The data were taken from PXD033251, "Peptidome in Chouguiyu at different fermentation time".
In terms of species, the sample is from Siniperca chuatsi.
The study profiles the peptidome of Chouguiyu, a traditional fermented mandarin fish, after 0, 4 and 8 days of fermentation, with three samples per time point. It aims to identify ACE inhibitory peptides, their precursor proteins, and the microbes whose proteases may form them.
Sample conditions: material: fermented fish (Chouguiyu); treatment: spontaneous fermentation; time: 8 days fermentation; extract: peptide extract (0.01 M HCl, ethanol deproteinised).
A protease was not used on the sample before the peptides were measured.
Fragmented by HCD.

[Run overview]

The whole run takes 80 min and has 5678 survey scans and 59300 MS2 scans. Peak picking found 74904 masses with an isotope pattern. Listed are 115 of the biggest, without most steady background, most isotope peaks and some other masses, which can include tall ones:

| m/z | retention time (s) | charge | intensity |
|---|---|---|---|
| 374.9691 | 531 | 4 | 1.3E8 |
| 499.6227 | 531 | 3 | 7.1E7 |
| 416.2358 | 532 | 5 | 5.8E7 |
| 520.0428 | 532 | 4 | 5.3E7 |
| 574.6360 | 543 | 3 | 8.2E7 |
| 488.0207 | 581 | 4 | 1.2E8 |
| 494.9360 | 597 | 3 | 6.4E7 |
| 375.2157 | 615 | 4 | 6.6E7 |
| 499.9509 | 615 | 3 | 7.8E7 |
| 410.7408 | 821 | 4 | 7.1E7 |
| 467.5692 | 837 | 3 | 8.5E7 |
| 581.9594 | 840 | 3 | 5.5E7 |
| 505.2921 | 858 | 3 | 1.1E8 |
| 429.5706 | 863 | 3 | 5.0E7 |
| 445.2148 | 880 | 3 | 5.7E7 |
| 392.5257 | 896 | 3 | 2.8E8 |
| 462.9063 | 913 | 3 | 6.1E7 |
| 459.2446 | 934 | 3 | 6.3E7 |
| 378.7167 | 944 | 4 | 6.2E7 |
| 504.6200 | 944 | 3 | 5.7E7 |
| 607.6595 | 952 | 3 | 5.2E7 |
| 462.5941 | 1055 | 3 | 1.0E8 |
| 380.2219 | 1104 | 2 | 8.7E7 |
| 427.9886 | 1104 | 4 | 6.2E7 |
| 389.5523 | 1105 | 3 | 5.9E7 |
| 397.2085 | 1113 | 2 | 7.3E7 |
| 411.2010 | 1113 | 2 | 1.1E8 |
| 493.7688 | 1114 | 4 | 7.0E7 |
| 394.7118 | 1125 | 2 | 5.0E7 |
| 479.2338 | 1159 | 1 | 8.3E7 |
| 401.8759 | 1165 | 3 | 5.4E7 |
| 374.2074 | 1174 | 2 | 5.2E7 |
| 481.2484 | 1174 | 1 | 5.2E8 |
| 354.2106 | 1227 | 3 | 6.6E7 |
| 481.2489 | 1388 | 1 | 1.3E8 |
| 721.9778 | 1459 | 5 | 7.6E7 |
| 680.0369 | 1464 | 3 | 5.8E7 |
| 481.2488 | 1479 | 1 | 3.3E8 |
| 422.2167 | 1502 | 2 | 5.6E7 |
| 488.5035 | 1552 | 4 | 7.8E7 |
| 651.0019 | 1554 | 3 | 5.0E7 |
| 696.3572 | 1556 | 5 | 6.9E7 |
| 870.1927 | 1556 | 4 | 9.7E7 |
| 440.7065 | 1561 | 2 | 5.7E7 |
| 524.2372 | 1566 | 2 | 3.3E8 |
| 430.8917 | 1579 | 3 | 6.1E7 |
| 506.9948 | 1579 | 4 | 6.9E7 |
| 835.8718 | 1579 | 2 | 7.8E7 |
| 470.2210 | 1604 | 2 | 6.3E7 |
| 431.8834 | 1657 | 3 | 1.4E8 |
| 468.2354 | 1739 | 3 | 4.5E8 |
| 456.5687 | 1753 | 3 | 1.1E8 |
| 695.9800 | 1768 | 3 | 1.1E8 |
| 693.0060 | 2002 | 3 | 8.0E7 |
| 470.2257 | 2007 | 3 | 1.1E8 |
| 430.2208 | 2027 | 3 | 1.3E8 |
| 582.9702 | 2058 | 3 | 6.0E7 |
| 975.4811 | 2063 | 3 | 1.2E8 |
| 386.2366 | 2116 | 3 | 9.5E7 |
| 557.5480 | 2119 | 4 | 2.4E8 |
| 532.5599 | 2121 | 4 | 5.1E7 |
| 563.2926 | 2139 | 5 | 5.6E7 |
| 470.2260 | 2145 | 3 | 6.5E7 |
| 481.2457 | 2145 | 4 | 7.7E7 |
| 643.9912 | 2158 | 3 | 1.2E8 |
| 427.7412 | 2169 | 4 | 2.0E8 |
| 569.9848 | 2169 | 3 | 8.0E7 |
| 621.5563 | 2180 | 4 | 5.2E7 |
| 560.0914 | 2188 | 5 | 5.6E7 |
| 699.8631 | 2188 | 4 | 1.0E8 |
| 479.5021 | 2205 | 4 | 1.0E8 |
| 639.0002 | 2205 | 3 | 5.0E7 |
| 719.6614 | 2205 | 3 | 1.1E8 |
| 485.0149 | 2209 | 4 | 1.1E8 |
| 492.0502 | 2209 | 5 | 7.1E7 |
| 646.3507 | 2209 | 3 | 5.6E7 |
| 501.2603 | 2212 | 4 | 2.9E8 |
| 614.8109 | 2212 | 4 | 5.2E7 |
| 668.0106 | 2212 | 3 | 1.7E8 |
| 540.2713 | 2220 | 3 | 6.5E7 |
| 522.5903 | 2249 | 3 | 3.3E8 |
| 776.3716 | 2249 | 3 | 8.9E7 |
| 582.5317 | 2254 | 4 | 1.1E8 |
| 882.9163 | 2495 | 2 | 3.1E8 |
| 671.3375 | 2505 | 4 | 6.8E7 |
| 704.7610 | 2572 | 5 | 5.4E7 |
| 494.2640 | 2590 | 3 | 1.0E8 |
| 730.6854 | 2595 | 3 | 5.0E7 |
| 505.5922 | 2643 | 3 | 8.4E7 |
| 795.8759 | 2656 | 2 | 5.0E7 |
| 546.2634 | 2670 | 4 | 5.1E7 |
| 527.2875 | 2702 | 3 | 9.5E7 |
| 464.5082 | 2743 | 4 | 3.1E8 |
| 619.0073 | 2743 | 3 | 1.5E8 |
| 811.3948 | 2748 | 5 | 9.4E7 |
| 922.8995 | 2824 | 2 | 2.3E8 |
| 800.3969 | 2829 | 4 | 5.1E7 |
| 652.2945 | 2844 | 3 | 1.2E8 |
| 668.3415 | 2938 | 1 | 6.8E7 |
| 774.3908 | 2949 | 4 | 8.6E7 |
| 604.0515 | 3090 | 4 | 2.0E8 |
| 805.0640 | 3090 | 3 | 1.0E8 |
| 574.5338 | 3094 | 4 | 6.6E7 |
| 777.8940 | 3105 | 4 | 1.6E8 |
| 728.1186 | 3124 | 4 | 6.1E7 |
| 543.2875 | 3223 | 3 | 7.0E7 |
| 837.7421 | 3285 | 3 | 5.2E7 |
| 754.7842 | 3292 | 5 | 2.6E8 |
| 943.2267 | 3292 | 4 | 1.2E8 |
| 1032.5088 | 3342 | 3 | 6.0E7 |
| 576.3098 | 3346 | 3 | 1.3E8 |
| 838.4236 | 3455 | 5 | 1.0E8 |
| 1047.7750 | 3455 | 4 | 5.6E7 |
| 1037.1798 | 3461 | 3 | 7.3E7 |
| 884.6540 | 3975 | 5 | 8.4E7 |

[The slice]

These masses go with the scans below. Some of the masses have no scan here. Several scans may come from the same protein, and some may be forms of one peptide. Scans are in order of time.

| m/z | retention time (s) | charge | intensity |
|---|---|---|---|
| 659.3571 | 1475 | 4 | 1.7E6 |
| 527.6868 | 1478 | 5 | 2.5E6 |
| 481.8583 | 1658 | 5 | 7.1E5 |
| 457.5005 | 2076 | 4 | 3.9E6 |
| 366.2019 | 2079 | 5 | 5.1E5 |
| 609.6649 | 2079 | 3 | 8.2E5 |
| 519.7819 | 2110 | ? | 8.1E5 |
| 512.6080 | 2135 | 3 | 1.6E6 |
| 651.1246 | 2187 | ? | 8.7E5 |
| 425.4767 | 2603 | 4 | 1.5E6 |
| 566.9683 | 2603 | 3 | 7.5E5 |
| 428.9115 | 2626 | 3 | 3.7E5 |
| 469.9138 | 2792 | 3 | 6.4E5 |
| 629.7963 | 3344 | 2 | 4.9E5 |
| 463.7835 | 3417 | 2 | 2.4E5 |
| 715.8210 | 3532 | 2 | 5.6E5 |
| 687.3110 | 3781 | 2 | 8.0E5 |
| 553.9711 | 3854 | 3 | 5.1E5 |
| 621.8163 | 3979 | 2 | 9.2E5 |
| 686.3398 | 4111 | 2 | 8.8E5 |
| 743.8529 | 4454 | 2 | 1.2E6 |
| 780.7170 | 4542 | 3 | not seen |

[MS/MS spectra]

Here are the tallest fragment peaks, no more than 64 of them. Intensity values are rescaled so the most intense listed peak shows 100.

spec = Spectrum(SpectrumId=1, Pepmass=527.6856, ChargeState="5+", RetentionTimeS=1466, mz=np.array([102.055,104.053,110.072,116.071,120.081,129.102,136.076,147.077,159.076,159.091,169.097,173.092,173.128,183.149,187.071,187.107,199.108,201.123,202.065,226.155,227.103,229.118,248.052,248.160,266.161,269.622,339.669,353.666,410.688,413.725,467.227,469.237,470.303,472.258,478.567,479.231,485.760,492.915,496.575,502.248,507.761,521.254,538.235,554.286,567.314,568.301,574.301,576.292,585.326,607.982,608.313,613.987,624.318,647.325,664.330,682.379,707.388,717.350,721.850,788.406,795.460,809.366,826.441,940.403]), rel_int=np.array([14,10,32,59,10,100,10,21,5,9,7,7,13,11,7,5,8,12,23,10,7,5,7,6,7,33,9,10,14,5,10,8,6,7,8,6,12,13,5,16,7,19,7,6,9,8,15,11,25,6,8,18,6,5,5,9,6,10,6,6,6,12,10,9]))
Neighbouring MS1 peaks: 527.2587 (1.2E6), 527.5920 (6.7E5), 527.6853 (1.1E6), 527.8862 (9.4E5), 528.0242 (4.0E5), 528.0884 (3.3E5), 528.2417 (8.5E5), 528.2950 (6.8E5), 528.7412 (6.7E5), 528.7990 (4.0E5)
Peak labels: 248.160 (y2 +KT) | 826.441 (y7) | 413.725 (y7++) | 576.292 (y15+++) | 613.987 (y16+++ +I) | 585.326 (b5) | 682.379 (b6 +P) | 795.460 (b7 +I) | 102.055 (y1-H2O) | 116.071 (y2-NH3++) | 227.103 (b2-NH3) | 567.314 (b5-H2O) | 568.301 (b5-NH3) | 707.388 (internal PTDKHK) | 110.072 (Imm-H) | 136.076 (Imm-Y)
Match: KDLLDPIISDRHGGYKPTDKHKT (90%)
From: creatine kinase (C7ASM1, Siniperca chuatsi)

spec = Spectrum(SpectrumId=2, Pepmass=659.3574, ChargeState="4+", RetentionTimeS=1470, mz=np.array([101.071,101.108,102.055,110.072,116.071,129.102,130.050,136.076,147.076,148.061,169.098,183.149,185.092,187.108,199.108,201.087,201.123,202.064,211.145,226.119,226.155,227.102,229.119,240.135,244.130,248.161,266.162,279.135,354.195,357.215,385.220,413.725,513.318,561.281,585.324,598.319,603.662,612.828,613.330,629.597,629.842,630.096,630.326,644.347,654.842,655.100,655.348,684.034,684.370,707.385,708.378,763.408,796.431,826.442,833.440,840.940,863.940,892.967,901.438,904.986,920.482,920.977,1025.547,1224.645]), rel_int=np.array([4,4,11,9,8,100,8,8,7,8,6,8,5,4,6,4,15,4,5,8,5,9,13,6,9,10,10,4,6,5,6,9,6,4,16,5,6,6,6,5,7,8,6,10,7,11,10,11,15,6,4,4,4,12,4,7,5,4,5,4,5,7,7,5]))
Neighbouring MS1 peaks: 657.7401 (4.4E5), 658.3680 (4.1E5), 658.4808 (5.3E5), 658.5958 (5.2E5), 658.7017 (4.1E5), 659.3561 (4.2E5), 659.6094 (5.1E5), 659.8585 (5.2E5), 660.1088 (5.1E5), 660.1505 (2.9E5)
Same neutral mass as scan 1, at another charge and at about the same time. The peaks in common include scan 1's b5, y2, y7 and y7++.
Peak labels: 248.161 (y2 +KT) | 385.220 (y3 +H) | 513.318 (y4 +K) | 826.442 (y7 +PTD) | 413.725 (y7++) | 863.940 (y15++) | 920.482 (y16++ +I) | 1025.547 (y18++ +PI) | 684.034 (y18+++) | 244.130 (b2 +KD) | 357.215 (b3 +L) | 585.324 (b5 +LD) | 840.940 (b15++) | 904.986 (b16++ +K) | 603.662 (b16+++) | 796.431 (b21+++) | 102.055 (y1-H2O) | 116.071 (y2-NH3++) | 226.119 (b2-H2O) | 227.102 (b2-NH3) | 101.108 (a1) | 655.100 (prec-NH3++++) | 707.385 (internal PTDKHK) | 110.072 (Imm-H) | 136.076 (Imm-Y) | 655.348 (prec-NH3++++ iso1) | 684.370 (y18+++ iso1) | 920.977 (y16++ iso1)
Match: KDLLDPIISDRHGGYKPTDKHKT (90%)
From: creatine kinase (C7ASM1, Siniperca chuatsi)

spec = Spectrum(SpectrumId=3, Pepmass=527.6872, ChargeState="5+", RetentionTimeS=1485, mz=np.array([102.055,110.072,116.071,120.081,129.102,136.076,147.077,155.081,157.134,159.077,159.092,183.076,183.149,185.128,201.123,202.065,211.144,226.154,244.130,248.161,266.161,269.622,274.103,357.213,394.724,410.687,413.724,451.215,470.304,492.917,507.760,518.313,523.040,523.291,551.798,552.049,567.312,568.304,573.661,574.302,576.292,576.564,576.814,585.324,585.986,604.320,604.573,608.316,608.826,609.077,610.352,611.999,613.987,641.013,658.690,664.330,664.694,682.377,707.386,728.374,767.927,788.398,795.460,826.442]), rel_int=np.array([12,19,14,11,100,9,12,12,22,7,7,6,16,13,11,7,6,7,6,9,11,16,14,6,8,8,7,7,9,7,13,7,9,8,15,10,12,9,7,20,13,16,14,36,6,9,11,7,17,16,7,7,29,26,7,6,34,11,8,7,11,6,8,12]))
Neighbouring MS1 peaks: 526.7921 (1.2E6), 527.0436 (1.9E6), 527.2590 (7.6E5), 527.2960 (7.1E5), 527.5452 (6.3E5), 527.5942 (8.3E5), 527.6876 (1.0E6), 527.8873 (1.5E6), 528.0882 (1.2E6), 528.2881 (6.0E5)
Same neutral mass as scan 2, in a different charge state and at about the same time. Shared peaks include that scan's b2, b3, b5, y2, y7 and y7++.
Peak labels: 248.161 (y2 +KT) | 826.442 (y7) | 413.724 (y7++) | 576.292 (y15+++) | 613.987 (y16+++ +I) | 244.130 (b2 +KD) | 357.213 (b3 +L) | 585.324 (b5 +LD) | 682.377 (b6 +P) | 795.460 (b7 +I) | 102.055 (y1-H2O) | 116.071 (y2-NH3++) | 567.312 (b5-H2O) | 707.386 (internal PTDKHK) | 110.072 (Imm-H) | 136.076 (Imm-Y)
Match: KDLLDPIISDRHGGYKPTDKHKT (90%)
From: creatine kinase (C7ASM1, Siniperca chuatsi)

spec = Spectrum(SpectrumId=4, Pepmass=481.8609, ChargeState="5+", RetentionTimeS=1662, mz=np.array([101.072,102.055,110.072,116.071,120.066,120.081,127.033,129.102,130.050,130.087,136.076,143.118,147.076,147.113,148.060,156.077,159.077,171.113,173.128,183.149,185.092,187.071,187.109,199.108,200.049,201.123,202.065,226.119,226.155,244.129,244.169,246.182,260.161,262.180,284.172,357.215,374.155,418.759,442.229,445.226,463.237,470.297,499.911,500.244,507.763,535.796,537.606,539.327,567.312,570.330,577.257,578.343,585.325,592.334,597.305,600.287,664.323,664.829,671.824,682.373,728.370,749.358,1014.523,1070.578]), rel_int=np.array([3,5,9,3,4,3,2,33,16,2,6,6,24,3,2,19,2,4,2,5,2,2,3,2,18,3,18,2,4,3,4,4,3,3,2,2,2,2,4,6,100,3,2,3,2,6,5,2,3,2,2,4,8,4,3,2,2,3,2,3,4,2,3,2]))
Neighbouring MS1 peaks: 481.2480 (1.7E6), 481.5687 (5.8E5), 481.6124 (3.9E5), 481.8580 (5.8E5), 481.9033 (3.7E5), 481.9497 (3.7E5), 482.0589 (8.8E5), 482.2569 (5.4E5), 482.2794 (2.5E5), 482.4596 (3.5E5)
Against scan 1, the neutral mass is about 229.12 Da lighter. The peaks in common include scan 1's b5 and b6. Shifted by that mass, divided by the ion's charge: that scan's y7 to 597.305 (y5 here), y15+++ to 499.911 (y13+++ here), y16+++ to 537.606 (y14+++ here).
Peak labels: 156.077 (y1 +H) | 284.172 (y2 +K) | 500.244 (y4 +TD) | 597.305 (y5 +P) | 749.358 (y13++) | 499.911 (y13+++) | 537.606 (y14+++ +I) | 244.129 (b2 +KD) | 357.215 (b3 +L) | 470.297 (b4 +L) | 585.325 (b5 +D) | 682.373 (b6 +P) | 226.119 (b2-H2O) | 567.312 (b5-H2O) | 110.072 (Imm-H) | 136.076 (Imm-Y)
Match: KDLLDPIISDRHGGYKPTDKH (90%)
From: creatine kinase (C7ASM1, Siniperca chuatsi)

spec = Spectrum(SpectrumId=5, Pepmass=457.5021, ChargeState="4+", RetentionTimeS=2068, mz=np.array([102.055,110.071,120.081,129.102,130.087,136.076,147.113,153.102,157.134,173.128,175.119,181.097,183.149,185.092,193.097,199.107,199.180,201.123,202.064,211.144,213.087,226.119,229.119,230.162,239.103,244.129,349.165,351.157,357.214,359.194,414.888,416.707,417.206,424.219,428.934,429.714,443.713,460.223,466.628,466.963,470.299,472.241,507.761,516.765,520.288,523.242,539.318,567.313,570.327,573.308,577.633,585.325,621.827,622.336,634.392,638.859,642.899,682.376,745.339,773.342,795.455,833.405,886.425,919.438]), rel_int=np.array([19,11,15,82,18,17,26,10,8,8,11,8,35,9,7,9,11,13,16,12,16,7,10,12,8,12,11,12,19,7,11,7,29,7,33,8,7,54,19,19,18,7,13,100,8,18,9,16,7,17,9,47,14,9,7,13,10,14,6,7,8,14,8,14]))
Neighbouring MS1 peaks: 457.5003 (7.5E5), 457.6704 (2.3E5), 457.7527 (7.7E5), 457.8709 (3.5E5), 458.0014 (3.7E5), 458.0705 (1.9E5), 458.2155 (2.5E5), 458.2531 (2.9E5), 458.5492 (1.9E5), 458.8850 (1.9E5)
Relative to scan 4, the neutral mass is about 578.29 Da lighter. The peaks in common include scan 4's b2, b3, b4, b5 and b6. Moved by the same mass, divided by the ion's charge: that scan's y13++ to 460.223 (y8++ here).
Peak labels: 147.113 (y1 +K) | 424.219 (y4 +GGY) | 359.194 (y6++ +RH) | 416.707 (y7++ +D) | 919.438 (y8 +S) | 460.223 (y8++) | 516.765 (y9++ +I) | 573.308 (y10++ +I) | 621.827 (y11++ +P) | 414.888 (y11+++) | 244.129 (b2 +KD) | 357.214 (b3 +L) | 470.299 (b4 +L) | 585.325 (b5 +D) | 682.376 (b6 +P) | 795.455 (b7 +I) | 129.102 (y1-H2O) | 130.087 (y1-NH3) | 507.761 (y9-H2O++) | 226.119 (b2-H2O) | 567.313 (b5-H2O) | 173.128 (internal IS-CO) | 183.149 (internal PI-CO) | 185.092 (internal DP-CO) | 201.123 (internal IS) | 211.144 (internal PI) | 213.087 (internal DP) | 229.119 (internal DL) | 110.071 (Imm-H) | 136.076 (Imm-Y)
Match: KDLLDPIISDRHGGYK (99%)
From: creatine kinase (C7ASM1, Siniperca chuatsi)

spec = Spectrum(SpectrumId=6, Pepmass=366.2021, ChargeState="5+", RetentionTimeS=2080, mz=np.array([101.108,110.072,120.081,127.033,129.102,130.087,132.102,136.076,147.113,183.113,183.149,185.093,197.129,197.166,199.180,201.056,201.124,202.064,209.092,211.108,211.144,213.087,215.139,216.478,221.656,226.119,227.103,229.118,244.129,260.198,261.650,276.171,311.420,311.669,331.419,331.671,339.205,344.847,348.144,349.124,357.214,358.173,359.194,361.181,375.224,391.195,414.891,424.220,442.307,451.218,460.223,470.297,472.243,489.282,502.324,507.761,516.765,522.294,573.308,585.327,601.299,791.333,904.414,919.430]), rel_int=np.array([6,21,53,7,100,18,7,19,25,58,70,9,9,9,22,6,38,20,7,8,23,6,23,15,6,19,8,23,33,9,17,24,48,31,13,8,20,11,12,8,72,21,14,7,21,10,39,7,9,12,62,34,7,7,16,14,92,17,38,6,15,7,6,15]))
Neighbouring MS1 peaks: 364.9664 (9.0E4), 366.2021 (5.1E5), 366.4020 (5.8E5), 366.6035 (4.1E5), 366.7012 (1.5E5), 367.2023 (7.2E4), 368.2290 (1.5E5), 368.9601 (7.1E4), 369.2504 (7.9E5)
The same neutral mass as scan 5, in a different charge state and at about the same time. Recurring here: that scan's y1, y4, y6++, y8, y8++, y9++, y10++ and y11+++.
Peak labels: 147.113 (y1 +K) | 424.220 (y4 +GGY) | 359.194 (y6++ +RH) | 919.430 (y8 +SD) | 460.223 (y8++) | 516.765 (y9++ +I) | 344.847 (y9+++) | 573.308 (y10++ +I) | 414.891 (y11+++ +P) | 244.129 (b2 +KD) | 357.214 (b3 +L) | 470.297 (b4 +L) | 585.327 (b5 +D) | 129.102 (y1-H2O) | 130.087 (y1-NH3) | 451.218 (y8-H2O++) | 507.761 (y9-H2O++) | 226.119 (b2-H2O) | 227.103 (b2-NH3) | 339.205 (b3-H2O) | 101.108 (a1) | 183.113 (internal IS-H2O) | 183.149 (internal PI-CO) | 185.093 (internal DP-CO) | 201.124 (internal IS) | 211.144 (internal PI) | 213.087 (internal DP) | 229.118 (internal DL) | 110.072 (Imm-H) | 136.076 (Imm-Y)
Match: KDLLDPIISDRHGGYK (99%)
From: creatine kinase (C7ASM1, Siniperca chuatsi)

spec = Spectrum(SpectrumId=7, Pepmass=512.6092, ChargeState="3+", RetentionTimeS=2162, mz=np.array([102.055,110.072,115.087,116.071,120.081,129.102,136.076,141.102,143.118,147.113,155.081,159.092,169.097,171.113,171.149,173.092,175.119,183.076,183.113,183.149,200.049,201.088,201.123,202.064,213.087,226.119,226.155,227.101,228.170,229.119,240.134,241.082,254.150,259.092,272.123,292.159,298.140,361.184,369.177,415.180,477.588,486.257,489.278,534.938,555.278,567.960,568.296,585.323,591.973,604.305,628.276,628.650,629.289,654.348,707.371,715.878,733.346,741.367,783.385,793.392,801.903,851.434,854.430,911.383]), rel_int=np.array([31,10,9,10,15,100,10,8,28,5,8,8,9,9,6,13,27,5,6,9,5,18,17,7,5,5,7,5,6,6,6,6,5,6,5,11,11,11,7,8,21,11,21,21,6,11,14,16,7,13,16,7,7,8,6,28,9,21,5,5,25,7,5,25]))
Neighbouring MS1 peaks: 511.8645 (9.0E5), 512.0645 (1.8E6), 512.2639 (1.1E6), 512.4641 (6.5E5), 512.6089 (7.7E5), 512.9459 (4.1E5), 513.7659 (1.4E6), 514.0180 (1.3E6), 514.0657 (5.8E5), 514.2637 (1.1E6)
Peak labels: 628.276 (y6) | 741.367 (y7 +I) | 585.323 (b5) | 226.119 (b2-H2O) | 227.101 (b2-NH3) | 568.296 (b5-NH3) | 489.278 (b9-H2O++) | 110.072 (Imm-H)
Match: KDLLDPIISDRHGG (60%)
From: creatine kinase (C7ASM1, Siniperca chuatsi), if the peptide is right
Further peaks fit a co-eluting peptide: VKEEPAEAVGDWRKNIEDKADR/5 at m/z 511.86, with 175.119 (y1) | 228.170 (b2) | 361.184 (y3) | 486.257 (b4) | 604.305 (y5) | 654.348 (b6) | 733.346 (y6) | 783.385 (b7) | 854.430 (b8)

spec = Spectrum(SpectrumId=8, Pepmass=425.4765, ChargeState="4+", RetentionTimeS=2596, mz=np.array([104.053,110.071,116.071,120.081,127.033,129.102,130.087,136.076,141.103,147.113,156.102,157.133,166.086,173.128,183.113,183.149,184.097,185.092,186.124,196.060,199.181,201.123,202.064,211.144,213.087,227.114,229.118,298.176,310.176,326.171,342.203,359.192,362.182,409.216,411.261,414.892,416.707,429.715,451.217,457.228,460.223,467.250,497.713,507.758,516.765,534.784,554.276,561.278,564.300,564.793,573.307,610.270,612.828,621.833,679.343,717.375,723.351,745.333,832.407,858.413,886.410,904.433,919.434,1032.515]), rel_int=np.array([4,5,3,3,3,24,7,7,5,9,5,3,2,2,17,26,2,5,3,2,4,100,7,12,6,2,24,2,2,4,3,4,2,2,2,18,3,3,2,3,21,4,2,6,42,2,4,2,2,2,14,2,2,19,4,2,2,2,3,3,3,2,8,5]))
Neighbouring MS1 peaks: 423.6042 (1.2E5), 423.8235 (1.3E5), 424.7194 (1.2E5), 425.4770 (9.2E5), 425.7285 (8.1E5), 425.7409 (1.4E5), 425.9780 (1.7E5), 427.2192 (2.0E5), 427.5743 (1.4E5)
Relative to scan 6, this peptide measures about 128.10 Da lighter. The peaks in common include scan 6's y1, y6++, y8, y8++, y9++, y10++ and y11+++. Shifted by that mass: that scan's b3 to 229.118 (b2 here), b4 to 342.203 (b3 here), b5 to 457.228 (b4 here).
Peak labels: 147.113 (y1 +K) | 310.176 (y2 +Y) | 561.278 (y5 +HGG) | 717.375 (y6 +R) | 359.192 (y6++) | 832.407 (y7 +D) | 416.707 (y7++) | 919.434 (y8 +S) | 460.223 (y8++) | 1032.515 (y9 +I) | 516.765 (y9++) | 573.307 (y10++ +I) | 621.833 (y11++ +P) | 414.892 (y11+++) | 679.343 (y12++ +D) | 229.118 (b2 +DL) | 342.203 (b3 +L) | 457.228 (b4 +D) | 129.102 (y1-H2O) | 130.087 (y1-NH3) | 451.217 (y8-H2O++) | 507.758 (y9-H2O++) | 564.300 (y10-H2O++) | 564.793 (y10-NH3++) | 612.828 (y11-H2O++) | 201.123 (a2) | 183.149 (internal PI-CO) | 185.092 (internal DP-CO) | 211.144 (internal PI) | 213.087 (internal DP) | 326.171 (internal LDP) | 411.261 (internal PIIS) | 110.071 (Imm-H) | 136.076 (Imm-Y)
Match: DLLDPIISDRHGGYK (99%)
From: creatine kinase (C7ASM1, Siniperca chuatsi)

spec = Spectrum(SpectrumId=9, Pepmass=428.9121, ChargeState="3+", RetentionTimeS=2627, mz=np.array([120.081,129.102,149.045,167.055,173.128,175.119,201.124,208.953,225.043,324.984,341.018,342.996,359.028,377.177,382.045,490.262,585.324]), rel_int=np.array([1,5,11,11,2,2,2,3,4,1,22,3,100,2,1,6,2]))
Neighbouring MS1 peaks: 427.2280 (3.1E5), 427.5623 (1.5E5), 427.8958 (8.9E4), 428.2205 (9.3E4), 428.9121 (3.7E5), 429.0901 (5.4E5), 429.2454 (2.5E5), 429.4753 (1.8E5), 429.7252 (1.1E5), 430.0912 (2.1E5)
Peak labels: 175.119 (y1 +R) | 377.177 (y3 +SD) | 490.262 (y4 +I) | 585.324 (b5)
Match: KDLLDPIISDR (90%)
From: creatine kinase (C7ASM1, Siniperca chuatsi)

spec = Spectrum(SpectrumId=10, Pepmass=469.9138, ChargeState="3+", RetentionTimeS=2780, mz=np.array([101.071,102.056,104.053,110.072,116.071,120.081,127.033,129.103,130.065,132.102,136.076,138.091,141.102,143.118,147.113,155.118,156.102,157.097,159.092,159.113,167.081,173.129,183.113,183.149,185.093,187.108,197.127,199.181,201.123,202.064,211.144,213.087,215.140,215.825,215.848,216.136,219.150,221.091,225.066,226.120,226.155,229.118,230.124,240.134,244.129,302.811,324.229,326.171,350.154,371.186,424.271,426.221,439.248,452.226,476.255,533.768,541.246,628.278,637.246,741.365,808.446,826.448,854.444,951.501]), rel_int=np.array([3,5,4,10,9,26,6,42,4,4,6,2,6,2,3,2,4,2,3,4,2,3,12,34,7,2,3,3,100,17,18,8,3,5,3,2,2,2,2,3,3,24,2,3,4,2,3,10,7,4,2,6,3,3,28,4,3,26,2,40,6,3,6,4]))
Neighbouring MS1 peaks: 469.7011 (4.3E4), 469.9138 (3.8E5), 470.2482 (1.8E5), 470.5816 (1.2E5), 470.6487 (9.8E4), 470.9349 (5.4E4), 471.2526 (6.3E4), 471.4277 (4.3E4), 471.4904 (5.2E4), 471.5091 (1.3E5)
Compared with scan 8, the neutral mass is about 291.16 Da lighter. The peaks in common include scan 8's b2. Shifted by that mass, divided by the ion's charge: scan 8's y6 to 426.221 (y4 here), y7 to 541.246 (y5 here), y8 to 628.278 (y6 here), y9 to 741.365 (y7 here), y9++ to 371.186 (y7++ here).
Peak labels: 426.221 (y4) | 541.246 (y5 +D) | 628.278 (y6 +S) | 741.365 (y7 +I) | 371.186 (y7++) | 854.444 (y8 +I) | 951.501 (y9 +P) | 476.255 (y9++) | 533.768 (y10++ +D) | 229.118 (b2 +DL) | 201.123 (a2) | 183.149 (internal PI-CO) | 185.093 (internal DP-CO) | 211.144 (internal PI) | 213.087 (internal DP) | 324.229 (internal PII) | 326.171 (internal LDP) | 110.072 (Imm-H) | 230.124 (b2 iso1)
Match: DLLDPIISDRHGG (99%)
From: creatine kinase (C7ASM1, Siniperca chuatsi)

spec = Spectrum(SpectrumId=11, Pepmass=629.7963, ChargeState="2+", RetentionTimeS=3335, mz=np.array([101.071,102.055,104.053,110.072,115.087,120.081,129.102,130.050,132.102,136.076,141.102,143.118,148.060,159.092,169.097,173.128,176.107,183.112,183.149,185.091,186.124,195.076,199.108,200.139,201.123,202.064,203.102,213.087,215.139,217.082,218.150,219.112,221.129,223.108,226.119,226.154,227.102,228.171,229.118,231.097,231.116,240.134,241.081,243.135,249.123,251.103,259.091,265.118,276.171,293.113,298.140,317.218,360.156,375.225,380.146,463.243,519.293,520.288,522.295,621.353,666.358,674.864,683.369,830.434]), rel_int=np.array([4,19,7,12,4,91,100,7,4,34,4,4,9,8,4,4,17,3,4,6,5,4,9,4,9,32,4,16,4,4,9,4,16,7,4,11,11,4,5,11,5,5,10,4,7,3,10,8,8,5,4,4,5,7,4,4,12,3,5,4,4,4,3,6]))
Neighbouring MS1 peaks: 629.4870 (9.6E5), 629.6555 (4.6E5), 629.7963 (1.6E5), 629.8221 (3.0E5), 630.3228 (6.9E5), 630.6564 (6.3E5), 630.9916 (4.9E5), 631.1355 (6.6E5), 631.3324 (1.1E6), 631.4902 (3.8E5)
Peak labels: 132.102 (y1 +L) | 375.225 (y3 +KD) | 522.295 (y4 +F) | 621.353 (y5 +V) | 259.091 (b2 +EE) | 229.118 (y2-H2O) | 241.081 (b2-H2O) | 102.055 (a1) | 231.097 (a2) | 380.146 (internal ESY) | 120.081 (Imm-F) | 136.076 (Imm-Y)
Match: EESYEVFKDL (99%)
From: creatine kinase (C7ASM1, Siniperca chuatsi)

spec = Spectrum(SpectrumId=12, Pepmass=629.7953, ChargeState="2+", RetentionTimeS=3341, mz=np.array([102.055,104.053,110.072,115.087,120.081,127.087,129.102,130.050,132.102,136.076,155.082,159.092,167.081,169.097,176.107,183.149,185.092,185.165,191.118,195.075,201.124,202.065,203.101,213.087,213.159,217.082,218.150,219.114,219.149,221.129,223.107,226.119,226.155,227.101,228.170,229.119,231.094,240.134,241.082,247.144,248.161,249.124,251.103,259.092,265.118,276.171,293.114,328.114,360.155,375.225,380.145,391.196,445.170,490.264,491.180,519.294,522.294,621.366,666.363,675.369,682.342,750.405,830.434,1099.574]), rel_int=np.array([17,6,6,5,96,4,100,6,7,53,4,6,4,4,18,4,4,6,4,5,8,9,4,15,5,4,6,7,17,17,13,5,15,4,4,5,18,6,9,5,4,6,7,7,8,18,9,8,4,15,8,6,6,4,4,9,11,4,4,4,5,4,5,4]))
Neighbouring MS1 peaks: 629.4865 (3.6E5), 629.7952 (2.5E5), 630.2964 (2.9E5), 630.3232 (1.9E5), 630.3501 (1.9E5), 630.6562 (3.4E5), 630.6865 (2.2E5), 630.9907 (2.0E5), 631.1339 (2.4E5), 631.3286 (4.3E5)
Same precursor as scan 11 and at about the same time. The peaks in common include scan 11's b2, y1, y3, y4 and y5.
Peak labels: 132.102 (y1 +L) | 375.225 (y3 +KD) | 522.294 (y4 +F) | 621.366 (y5 +V) | 750.405 (y6 +E) | 259.092 (b2 +EE) | 229.119 (y2-H2O) | 241.082 (b2-H2O) | 328.114 (b3-H2O) | 491.180 (b4-H2O) | 102.055 (a1) | 380.145 (internal ESY) | 391.196 (internal FKD) | 490.264 (internal VFKD) | 120.081 (Imm-F) | 136.076 (Imm-Y)
Match: EESYEVFKDL (99%)
From: creatine kinase (C7ASM1, Siniperca chuatsi)

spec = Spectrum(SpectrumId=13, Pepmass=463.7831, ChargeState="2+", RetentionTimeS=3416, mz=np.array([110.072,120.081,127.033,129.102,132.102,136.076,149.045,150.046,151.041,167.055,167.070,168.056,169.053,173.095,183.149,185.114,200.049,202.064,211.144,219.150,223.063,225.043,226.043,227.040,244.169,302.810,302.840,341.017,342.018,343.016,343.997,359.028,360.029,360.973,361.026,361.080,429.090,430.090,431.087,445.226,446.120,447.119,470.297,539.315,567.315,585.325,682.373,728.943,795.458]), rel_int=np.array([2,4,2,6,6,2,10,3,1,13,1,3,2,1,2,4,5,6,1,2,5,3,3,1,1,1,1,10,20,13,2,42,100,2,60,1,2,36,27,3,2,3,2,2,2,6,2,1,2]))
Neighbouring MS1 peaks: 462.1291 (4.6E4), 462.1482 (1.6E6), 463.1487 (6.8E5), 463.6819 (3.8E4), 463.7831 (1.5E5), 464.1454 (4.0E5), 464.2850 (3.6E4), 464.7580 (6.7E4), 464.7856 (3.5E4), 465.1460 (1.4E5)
Relative to scan 5, the neutral mass is about 900.43 Da lighter. Shared peaks include scan 5's b4, b5, b6 and b7.
Peak labels: 132.102 (y1 +I) | 470.297 (b4) | 585.325 (b5 +D) | 682.373 (b6 +P) | 795.458 (b7 +I) | 567.315 (b5-H2O)
Match: KDLLDPII (70%)
From: creatine kinase (C7ASM1, Siniperca chuatsi), if the peptide is right

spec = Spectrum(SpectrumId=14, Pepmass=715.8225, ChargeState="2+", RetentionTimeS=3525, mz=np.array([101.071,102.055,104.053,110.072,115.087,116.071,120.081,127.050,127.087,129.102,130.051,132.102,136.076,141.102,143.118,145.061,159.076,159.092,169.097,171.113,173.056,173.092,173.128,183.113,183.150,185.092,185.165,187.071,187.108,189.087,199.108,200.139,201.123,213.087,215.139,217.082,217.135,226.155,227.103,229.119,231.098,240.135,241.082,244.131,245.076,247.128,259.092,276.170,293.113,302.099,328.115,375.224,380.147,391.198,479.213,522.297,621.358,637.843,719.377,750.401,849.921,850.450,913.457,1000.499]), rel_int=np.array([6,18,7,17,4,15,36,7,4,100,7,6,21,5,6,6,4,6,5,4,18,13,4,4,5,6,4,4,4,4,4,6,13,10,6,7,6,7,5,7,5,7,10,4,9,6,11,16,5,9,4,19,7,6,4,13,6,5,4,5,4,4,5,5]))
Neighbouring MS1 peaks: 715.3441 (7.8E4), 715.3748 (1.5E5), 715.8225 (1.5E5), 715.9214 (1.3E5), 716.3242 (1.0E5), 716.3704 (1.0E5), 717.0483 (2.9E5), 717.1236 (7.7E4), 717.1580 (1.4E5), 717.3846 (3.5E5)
Relative to scan 11, the neutral mass is about 172.05 Da heavier. The peaks in common include scan 11's y1, y3, y4 and y5.
Peak labels: 132.102 (y1 +L) | 247.128 (y2 +D) | 375.224 (y3 +K) | 522.297 (y4 +F) | 621.358 (y5 +V) | 750.401 (y6 +E) | 913.457 (y7 +Y) | 1000.499 (y8 +S) | 173.056 (b2 +GD) | 302.099 (b3 +E) | 229.119 (y2-H2O) | 145.061 (a2) | 380.147 (internal ESY) | 391.198 (internal FKD) | 479.213 (internal SYEV) | 102.055 (Imm-E) | 120.081 (Imm-F) | 136.076 (Imm-Y)
Match: GDEESYEVFKDL (99%)
From: creatine kinase (C7ASM1, Siniperca chuatsi)

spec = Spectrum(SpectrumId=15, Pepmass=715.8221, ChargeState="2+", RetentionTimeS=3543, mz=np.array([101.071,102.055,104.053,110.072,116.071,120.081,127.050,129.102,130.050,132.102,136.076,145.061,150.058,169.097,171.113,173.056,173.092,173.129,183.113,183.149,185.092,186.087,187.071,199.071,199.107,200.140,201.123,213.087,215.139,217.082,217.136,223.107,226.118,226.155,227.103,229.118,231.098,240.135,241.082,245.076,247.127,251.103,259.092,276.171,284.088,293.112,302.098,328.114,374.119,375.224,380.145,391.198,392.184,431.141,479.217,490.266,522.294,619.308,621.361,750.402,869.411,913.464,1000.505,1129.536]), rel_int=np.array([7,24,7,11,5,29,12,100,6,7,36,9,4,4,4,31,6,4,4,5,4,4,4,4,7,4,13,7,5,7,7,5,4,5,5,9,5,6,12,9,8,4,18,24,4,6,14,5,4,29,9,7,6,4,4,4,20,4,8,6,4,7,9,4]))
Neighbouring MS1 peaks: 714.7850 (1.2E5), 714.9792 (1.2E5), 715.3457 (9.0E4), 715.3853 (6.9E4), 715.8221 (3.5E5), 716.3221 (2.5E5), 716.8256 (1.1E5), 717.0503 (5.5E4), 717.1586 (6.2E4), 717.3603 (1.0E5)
Same precursor as scan 14 and at about the same time. Shared peaks include that scan's y1, y2, y3, y4, y5, y6, y7 and y8.
Peak labels: 132.102 (y1 +L) | 247.127 (y2 +D) | 375.224 (y3 +K) | 522.294 (y4 +F) | 621.361 (y5 +V) | 750.402 (y6 +E) | 913.464 (y7 +Y) | 1000.505 (y8 +S) | 1129.536 (y9 +E) | 173.056 (b2 +GD) | 302.098 (b3 +E) | 431.141 (b4 +E) | 229.118 (y2-H2O) | 284.088 (b3-H2O) | 145.061 (a2) | 374.119 (internal DEE) | 380.145 (internal ESY) | 391.198 (internal FKD) | 392.184 (internal YEV) | 479.217 (internal SYEV) | 490.266 (internal VFKD) | 102.055 (Imm-E) | 120.081 (Imm-F) | 136.076 (Imm-Y)
Match: GDEESYEVFKDL (99%)
From: creatine kinase (C7ASM1, Siniperca chuatsi)

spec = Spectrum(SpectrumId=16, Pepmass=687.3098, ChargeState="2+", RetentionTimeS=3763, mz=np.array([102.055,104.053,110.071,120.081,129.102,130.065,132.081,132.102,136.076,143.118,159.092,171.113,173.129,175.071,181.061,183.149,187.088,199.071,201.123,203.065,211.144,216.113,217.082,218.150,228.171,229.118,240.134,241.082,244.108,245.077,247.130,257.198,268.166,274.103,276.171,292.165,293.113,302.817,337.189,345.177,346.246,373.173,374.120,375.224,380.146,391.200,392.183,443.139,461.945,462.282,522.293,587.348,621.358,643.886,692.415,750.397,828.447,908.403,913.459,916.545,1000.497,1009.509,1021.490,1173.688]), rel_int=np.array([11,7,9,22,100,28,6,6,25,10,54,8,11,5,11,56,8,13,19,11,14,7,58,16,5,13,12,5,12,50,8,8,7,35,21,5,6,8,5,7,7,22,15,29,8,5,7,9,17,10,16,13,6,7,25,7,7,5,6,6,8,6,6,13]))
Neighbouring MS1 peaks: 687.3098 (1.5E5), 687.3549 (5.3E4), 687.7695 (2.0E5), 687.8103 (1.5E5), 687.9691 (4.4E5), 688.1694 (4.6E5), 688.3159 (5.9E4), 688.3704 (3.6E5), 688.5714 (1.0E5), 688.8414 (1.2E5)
Compared with scan 15, the neutral mass is about 57.02 Da lighter. The peaks in common include scan 15's y1, y2, y3, y4, y5, y6, y7 and y8. Shifted by that mass: scan 15's b3 to 245.077 (b2 here), b4 to 374.120 (b3 here).
Peak labels: 132.102 (y1 +L) | 247.130 (y2 +D) | 375.224 (y3 +K) | 522.293 (y4 +F) | 621.358 (y5 +V) | 750.397 (y6 +E) | 913.459 (y7 +Y) | 1000.497 (y8 +S) | 245.077 (b2 +DE) | 374.120 (b3 +E) | 229.118 (y2-H2O) | 443.139 (b4-H2O) | 217.082 (a2) | 380.146 (internal ESY) | 391.200 (internal FKD) | 392.183 (internal YEV) | 102.055 (Imm-E) | 120.081 (Imm-F) | 136.076 (Imm-Y)
Match: DEESYEVFKDL (99%)
From: creatine kinase (C7ASM1, Siniperca chuatsi)

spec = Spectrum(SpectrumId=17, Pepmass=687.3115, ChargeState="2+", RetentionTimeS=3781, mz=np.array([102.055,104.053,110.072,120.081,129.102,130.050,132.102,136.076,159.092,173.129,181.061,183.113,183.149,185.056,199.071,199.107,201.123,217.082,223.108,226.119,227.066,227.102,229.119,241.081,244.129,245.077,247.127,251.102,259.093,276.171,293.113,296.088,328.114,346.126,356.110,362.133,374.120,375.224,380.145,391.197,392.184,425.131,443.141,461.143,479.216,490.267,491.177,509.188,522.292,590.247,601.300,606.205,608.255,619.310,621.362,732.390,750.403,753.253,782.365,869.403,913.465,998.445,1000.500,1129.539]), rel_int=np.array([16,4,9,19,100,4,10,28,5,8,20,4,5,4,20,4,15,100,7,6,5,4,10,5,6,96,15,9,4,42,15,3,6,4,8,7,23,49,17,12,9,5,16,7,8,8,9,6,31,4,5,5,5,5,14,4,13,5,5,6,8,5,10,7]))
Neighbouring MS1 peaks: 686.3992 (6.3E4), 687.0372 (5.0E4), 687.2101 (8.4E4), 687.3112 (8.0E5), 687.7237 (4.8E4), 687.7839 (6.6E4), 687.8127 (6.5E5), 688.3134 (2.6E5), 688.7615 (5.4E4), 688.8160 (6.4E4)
The same precursor as scan 16 and at about the same time. Shared peaks include scan 16's y1, y2, y3, y4, y5, y6, y7 and y8.
Peak labels: 132.102 (y1 +L) | 247.127 (y2 +D) | 375.224 (y3 +K) | 522.292 (y4 +F) | 621.362 (y5 +V) | 750.403 (y6 +E) | 913.465 (y7 +Y) | 1000.500 (y8 +S) | 1129.539 (y9 +E) | 245.077 (b2 +DE) | 374.120 (b3 +E) | 753.253 (b6 +SYE) | 229.119 (y2-H2O) | 732.390 (y6-H2O) | 227.066 (b2-H2O) | 356.110 (b3-H2O) | 443.141 (b4-H2O) | 606.205 (b5-H2O) | 217.082 (a2) | 346.126 (a3) | 223.108 (internal SY-CO) | 241.081 (internal EE-H2O) | 244.129 (internal KD) | 251.102 (internal SY) | 259.093 (internal EE) | 276.171 (internal FK) | 293.113 (internal YE) | 362.133 (internal ESY-H2O) | 380.145 (internal ESY) | 391.197 (internal FKD) | 392.184 (internal YEV) | 479.216 (internal SYEV) | 490.267 (internal VFKD) | 509.188 (internal EESY) | 102.055 (Imm-E) | 120.081 (Imm-F) | 136.076 (Imm-Y)
Match: DEESYEVFKDL (99%)
From: creatine kinase (C7ASM1, Siniperca chuatsi)

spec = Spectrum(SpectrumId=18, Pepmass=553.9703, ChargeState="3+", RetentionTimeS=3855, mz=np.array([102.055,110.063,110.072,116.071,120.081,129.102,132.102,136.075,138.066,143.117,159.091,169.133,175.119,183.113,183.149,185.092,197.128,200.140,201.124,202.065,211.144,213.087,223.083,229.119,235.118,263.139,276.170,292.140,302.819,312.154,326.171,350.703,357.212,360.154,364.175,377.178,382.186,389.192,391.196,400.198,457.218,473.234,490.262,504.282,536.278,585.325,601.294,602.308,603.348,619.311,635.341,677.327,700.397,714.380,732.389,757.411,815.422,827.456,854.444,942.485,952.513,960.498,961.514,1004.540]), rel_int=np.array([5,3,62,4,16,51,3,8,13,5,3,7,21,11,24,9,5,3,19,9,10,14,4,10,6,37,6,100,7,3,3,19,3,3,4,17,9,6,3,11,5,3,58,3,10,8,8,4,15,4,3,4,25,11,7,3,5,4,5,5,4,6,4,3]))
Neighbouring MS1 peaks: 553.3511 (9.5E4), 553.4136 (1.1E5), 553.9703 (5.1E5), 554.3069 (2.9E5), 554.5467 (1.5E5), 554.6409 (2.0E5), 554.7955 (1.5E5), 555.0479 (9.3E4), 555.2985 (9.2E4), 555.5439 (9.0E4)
Against scan 9, the neutral mass is about 375.17 Da heavier. The peaks in common include scan 9's y1, y3 and y4. Moved by the same mass: scan 9's b5 to 960.498 (b8 here).
Peak labels: 175.119 (y1 +R) | 377.178 (y3 +SD) | 490.262 (y4 +I) | 603.348 (y5 +I) | 700.397 (y6 +P) | 350.703 (y6++) | 815.422 (y7 +D) | 229.119 (b2 +EV) | 504.282 (b4 +FK) | 619.311 (b5 +D) | 732.389 (b6 +L) | 960.498 (b8 +LD) | 360.154 (y3-NH3) | 473.234 (y4-NH3) | 585.325 (y5-H2O) | 757.411 (y13-NH3++) | 601.294 (b5-H2O) | 714.380 (b6-H2O) | 827.456 (b7-H2O) | 942.485 (b8-H2O) | 102.055 (a1) | 201.124 (a2) | 326.171 (internal LDP) | 357.212 (internal KDL) | 391.196 (internal FKD) | 120.081 (Imm-F)
Match: EVFKDLLDPIISDR (99%)
From: creatine kinase (C7ASM1, Siniperca chuatsi)

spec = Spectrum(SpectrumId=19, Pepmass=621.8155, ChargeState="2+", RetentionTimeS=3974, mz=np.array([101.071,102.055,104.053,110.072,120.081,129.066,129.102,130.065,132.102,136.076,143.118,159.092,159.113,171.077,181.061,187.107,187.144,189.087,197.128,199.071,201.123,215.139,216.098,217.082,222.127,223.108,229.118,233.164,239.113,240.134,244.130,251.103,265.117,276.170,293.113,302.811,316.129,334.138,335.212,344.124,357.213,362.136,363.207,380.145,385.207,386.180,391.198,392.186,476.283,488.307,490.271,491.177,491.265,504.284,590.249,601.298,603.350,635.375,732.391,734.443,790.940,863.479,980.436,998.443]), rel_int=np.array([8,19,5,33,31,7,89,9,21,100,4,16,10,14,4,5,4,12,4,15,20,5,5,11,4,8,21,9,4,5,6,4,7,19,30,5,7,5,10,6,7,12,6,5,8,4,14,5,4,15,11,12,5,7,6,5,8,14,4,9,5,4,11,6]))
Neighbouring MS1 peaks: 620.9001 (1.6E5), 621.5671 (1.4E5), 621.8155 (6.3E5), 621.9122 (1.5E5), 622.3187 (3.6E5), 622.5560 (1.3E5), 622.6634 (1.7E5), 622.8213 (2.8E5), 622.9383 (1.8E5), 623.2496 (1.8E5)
Peak labels: 132.102 (y1 +L) | 488.307 (y4 +KDL) | 635.375 (y5 +F) | 734.443 (y6 +V) | 863.479 (y7 +E) | 217.082 (b2 +ES) | 380.145 (b3 +Y) | 998.443 (b8) | 199.071 (b2-H2O) | 362.136 (b3-H2O) | 491.177 (b4-H2O) | 590.249 (b5-H2O) | 980.436 (b8-H2O) | 102.055 (a1) | 189.087 (a2) | 357.213 (internal KDL) | 391.198 (internal FKD) | 504.284 (internal EVFK) | 120.081 (Imm-F) | 136.076 (Imm-Y)
Match: ESYEVFKDLL (99%)
From: creatine kinase (C7ASM1, Siniperca chuatsi)

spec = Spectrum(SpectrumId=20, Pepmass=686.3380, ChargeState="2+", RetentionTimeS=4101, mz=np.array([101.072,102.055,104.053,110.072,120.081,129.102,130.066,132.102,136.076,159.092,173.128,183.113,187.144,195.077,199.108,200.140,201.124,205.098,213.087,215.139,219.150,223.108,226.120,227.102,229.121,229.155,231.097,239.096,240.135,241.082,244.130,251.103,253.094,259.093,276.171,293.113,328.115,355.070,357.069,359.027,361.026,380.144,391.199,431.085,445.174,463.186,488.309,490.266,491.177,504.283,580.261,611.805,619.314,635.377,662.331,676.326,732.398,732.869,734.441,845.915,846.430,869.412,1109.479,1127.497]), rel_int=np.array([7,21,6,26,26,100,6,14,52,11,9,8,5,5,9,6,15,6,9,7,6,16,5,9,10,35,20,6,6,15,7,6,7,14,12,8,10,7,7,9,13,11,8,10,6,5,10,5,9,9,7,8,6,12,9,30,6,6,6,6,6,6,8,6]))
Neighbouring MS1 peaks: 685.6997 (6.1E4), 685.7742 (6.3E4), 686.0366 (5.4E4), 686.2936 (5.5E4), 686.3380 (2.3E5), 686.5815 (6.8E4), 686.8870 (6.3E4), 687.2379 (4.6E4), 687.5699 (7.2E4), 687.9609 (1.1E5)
Relative to scan 11, this peptide measures about 113.08 Da heavier. Shared peaks include that scan's b2 and y1. Shifted by that mass: scan 11's y3 to 488.309 (y4 here), y4 to 635.377 (y5 here), y5 to 734.441 (y6 here).
Peak labels: 132.102 (y1 +L) | 488.309 (y4 +KDL) | 635.377 (y5 +F) | 734.441 (y6 +V) | 259.093 (b2 +EE) | 1127.497 (b9) | 241.082 (b2-H2O) | 328.115 (b3-H2O) | 491.177 (b4-H2O) | 1109.479 (b9-H2O) | 102.055 (a1) | 231.097 (a2) | 380.144 (internal ESY) | 391.199 (internal FKD) | 490.266 (internal VFKD) | 504.283 (internal EVFK) | 120.081 (Imm-F) | 136.076 (Imm-Y)
Match: EESYEVFKDLL (99%)
From: creatine kinase (C7ASM1, Siniperca chuatsi)

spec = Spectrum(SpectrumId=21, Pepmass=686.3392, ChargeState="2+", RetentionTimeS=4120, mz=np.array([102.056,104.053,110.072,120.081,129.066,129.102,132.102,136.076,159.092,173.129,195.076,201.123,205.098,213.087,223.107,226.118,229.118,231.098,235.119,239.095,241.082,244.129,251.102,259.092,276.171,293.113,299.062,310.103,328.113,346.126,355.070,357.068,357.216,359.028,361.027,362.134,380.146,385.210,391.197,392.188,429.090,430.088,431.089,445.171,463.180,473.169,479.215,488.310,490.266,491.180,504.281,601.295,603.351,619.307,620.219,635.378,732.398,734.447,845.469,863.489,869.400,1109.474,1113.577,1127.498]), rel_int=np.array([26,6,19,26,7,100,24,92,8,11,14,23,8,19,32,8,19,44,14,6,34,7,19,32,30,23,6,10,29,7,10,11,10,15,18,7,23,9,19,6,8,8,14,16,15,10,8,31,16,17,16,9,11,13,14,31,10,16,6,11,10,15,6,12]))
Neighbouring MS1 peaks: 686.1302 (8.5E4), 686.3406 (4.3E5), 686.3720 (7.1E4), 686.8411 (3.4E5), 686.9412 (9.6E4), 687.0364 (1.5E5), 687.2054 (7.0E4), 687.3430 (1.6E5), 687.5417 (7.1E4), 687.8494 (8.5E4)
The same precursor as scan 20 and at about the same time. The peaks in common include that scan's b2, b9, y1, y4, y5 and y6.
Peak labels: 132.102 (y1 +L) | 488.310 (y4 +KDL) | 635.378 (y5 +F) | 734.447 (y6 +V) | 863.489 (y7 +E) | 1113.577 (y9 +SY) | 259.092 (b2 +EE) | 346.126 (b3 +S) | 1127.498 (b9) | 241.082 (b2-H2O) | 328.113 (b3-H2O) | 491.180 (b4-H2O) | 620.219 (b5-H2O) | 1109.474 (b9-H2O) | 102.056 (a1) | 231.098 (a2) | 201.123 (internal EV-CO) | 223.107 (internal SY-CO) | 229.118 (internal EV) | 244.129 (internal KD) | 251.102 (internal SY) | 276.171 (internal FK) | 293.113 (internal YE) | 357.216 (internal KDL) | 362.134 (internal ESY-H2O) | 380.146 (internal ESY) | 391.197 (internal FKD) | 479.215 (internal SYEV) | 490.266 (internal VFKD) | 504.281 (internal EVFK) | 120.081 (Imm-F) | 136.076 (Imm-Y)
Match: EESYEVFKDLL (99%)
From: creatine kinase (C7ASM1, Siniperca chuatsi)

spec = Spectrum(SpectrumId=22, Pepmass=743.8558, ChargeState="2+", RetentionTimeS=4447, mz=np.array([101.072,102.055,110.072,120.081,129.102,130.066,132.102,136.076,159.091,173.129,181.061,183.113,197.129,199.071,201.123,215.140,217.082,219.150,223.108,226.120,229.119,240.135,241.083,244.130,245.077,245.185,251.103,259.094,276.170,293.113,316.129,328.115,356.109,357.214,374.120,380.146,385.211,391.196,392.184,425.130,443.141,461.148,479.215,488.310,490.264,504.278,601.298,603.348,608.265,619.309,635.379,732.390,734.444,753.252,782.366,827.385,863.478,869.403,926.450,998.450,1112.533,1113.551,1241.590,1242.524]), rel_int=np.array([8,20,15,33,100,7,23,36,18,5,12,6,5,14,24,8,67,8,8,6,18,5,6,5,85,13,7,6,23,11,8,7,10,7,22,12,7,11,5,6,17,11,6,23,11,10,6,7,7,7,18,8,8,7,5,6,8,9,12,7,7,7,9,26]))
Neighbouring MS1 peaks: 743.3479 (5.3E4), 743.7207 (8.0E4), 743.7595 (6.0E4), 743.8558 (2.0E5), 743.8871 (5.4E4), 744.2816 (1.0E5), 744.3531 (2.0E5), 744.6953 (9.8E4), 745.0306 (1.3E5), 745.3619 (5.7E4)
Against scan 17, this peptide measures about 113.09 Da heavier. The peaks in common include that scan's b2, b3, b6 and y1. Moved by the same mass: that scan's y3 to 488.310 (y4 here), y4 to 635.379 (y5 here), y5 to 734.444 (y6 here), y6 to 863.478 (y7 here).
Peak labels: 132.102 (y1 +L) | 245.185 (y2 +L) | 488.310 (y4 +KD) | 635.379 (y5 +F) | 734.444 (y6 +V) | 863.478 (y7 +E) | 245.077 (b2 +DE) | 374.120 (b3 +E) | 461.148 (b4 +S) | 753.252 (b6 +YE) | 1242.524 (b10) | 356.109 (b3-H2O) | 443.141 (b4-H2O) | 217.082 (a2) | 201.123 (internal EV-CO) | 223.108 (internal SY-CO) | 229.119 (internal EV) | 241.083 (internal EE-H2O) | 244.130 (internal KD) | 251.103 (internal SY) | 259.094 (internal EE) | 276.170 (internal FK) | 293.113 (internal YE) | 357.214 (internal KDL) | 380.146 (internal ESY) | 391.196 (internal FKD) | 392.184 (internal YEV) | 479.215 (internal SYEV) | 490.264 (internal VFKD) | 504.278 (internal EVFK) | 102.055 (Imm-E) | 120.081 (Imm-F) | 136.076 (Imm-Y)
Match: DEESYEVFKDLL (99%)
From: creatine kinase (C7ASM1, Siniperca chuatsi)

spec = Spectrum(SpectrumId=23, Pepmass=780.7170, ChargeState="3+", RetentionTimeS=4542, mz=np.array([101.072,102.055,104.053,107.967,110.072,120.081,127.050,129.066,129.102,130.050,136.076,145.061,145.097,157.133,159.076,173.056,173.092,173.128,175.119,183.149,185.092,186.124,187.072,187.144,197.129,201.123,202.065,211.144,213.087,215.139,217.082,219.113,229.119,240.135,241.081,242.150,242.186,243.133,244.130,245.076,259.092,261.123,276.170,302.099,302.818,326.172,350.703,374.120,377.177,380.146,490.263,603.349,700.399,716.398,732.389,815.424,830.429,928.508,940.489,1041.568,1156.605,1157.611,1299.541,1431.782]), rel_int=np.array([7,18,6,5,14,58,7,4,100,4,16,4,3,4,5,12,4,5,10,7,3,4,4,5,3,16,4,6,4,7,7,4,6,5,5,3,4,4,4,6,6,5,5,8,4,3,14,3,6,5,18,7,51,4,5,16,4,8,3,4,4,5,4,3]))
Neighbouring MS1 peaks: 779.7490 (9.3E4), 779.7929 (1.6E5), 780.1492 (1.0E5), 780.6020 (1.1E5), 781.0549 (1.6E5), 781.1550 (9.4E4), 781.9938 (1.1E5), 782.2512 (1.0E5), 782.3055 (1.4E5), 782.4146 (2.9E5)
Compared with scan 18, the neutral mass is about 680.24 Da heavier. Shared peaks include that scan's y1, y3, y4, y5, y6, y6++ and y7. Shifted by that mass: scan 18's b5 to 1299.541 (b11 here).
Peak labels: 175.119 (y1 +R) | 377.177 (y3 +SD) | 490.263 (y4 +I) | 603.349 (y5 +I) | 700.399 (y6 +P) | 350.703 (y6++) | 815.424 (y7 +D) | 928.508 (y8 +L) | 1431.782 (y12) | 716.398 (y12++) | 173.056 (b2 +GD) | 302.099 (b3 +E) | 1299.541 (b11) | 145.061 (a2) | 173.128 (internal IS-CO) | 183.149 (internal PI-CO) | 185.092 (internal DP-CO) | 201.123 (internal IS) | 211.144 (internal PI) | 213.087 (internal DP) | 217.082 (internal ES) | 229.119 (internal EV) | 241.081 (internal EE-H2O) | 244.130 (internal KD) | 245.076 (internal DE) | 259.092 (internal EE) | 276.170 (internal FK) | 326.172 (internal LDP) | 374.120 (internal DEE) | 380.146 (internal ESY) | 102.055 (Imm-E) | 120.081 (Imm-F) | 136.076 (Imm-Y)
Match: GDEESYEVFKDLLDPIISDR (99%)
From: creatine kinase (C7ASM1, Siniperca chuatsi)

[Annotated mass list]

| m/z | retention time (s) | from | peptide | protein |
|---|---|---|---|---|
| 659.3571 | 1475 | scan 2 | KDLLDPIISDRHGGYKPTDKHKT | creatine kinase (C7ASM1) |
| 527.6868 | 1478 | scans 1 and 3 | KDLLDPIISDRHGGYKPTDKHKT | creatine kinase (C7ASM1) |
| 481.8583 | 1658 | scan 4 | KDLLDPIISDRHGGYKPTDKH | creatine kinase (C7ASM1) |
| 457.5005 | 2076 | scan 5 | KDLLDPIISDRHGGYK | creatine kinase (C7ASM1) |
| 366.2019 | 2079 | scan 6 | KDLLDPIISDRHGGYK | creatine kinase (C7ASM1) |
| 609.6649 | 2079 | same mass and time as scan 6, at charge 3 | KDLLDPIISDRHGGYK | creatine kinase (C7ASM1) |
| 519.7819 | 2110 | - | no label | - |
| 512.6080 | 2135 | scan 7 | KDLLDPIISDRHGG (uncertain) | creatine kinase (C7ASM1), if the peptide is right |
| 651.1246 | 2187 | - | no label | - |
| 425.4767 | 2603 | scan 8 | DLLDPIISDRHGGYK | creatine kinase (C7ASM1) |
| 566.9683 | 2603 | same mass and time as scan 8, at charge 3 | DLLDPIISDRHGGYK | creatine kinase (C7ASM1) |
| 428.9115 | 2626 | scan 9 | KDLLDPIISDR | creatine kinase (C7ASM1) |
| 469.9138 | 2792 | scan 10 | DLLDPIISDRHGG | creatine kinase (C7ASM1) |
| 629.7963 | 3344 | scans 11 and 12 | EESYEVFKDL | creatine kinase (C7ASM1) |
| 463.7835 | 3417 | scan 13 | KDLLDPII (uncertain) | creatine kinase (C7ASM1), if the peptide is right |
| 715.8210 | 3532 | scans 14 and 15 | GDEESYEVFKDL | creatine kinase (C7ASM1) |
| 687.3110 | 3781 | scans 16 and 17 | DEESYEVFKDL | creatine kinase (C7ASM1) |
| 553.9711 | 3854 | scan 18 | EVFKDLLDPIISDR | creatine kinase (C7ASM1) |
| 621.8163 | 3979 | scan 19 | ESYEVFKDLL | creatine kinase (C7ASM1) |
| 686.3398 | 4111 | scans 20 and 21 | EESYEVFKDLL | creatine kinase (C7ASM1) |
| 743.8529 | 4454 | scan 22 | DEESYEVFKDLL | creatine kinase (C7ASM1) |
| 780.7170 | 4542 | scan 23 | GDEESYEVFKDLLDPIISDR | creatine kinase (C7ASM1) |

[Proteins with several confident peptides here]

- Scans 1, 2, 3, 4, 5, 6, 8, 9, 10, 11, 12, 14, 15, 16, 17, 18, 19, 20, 21, 22 and 23: 14 peptides of creatine kinase (C7ASM1, Siniperca chuatsi). These scans cover residues 77-108 of its 381 residues. Scans 7 and 13 may belong here too.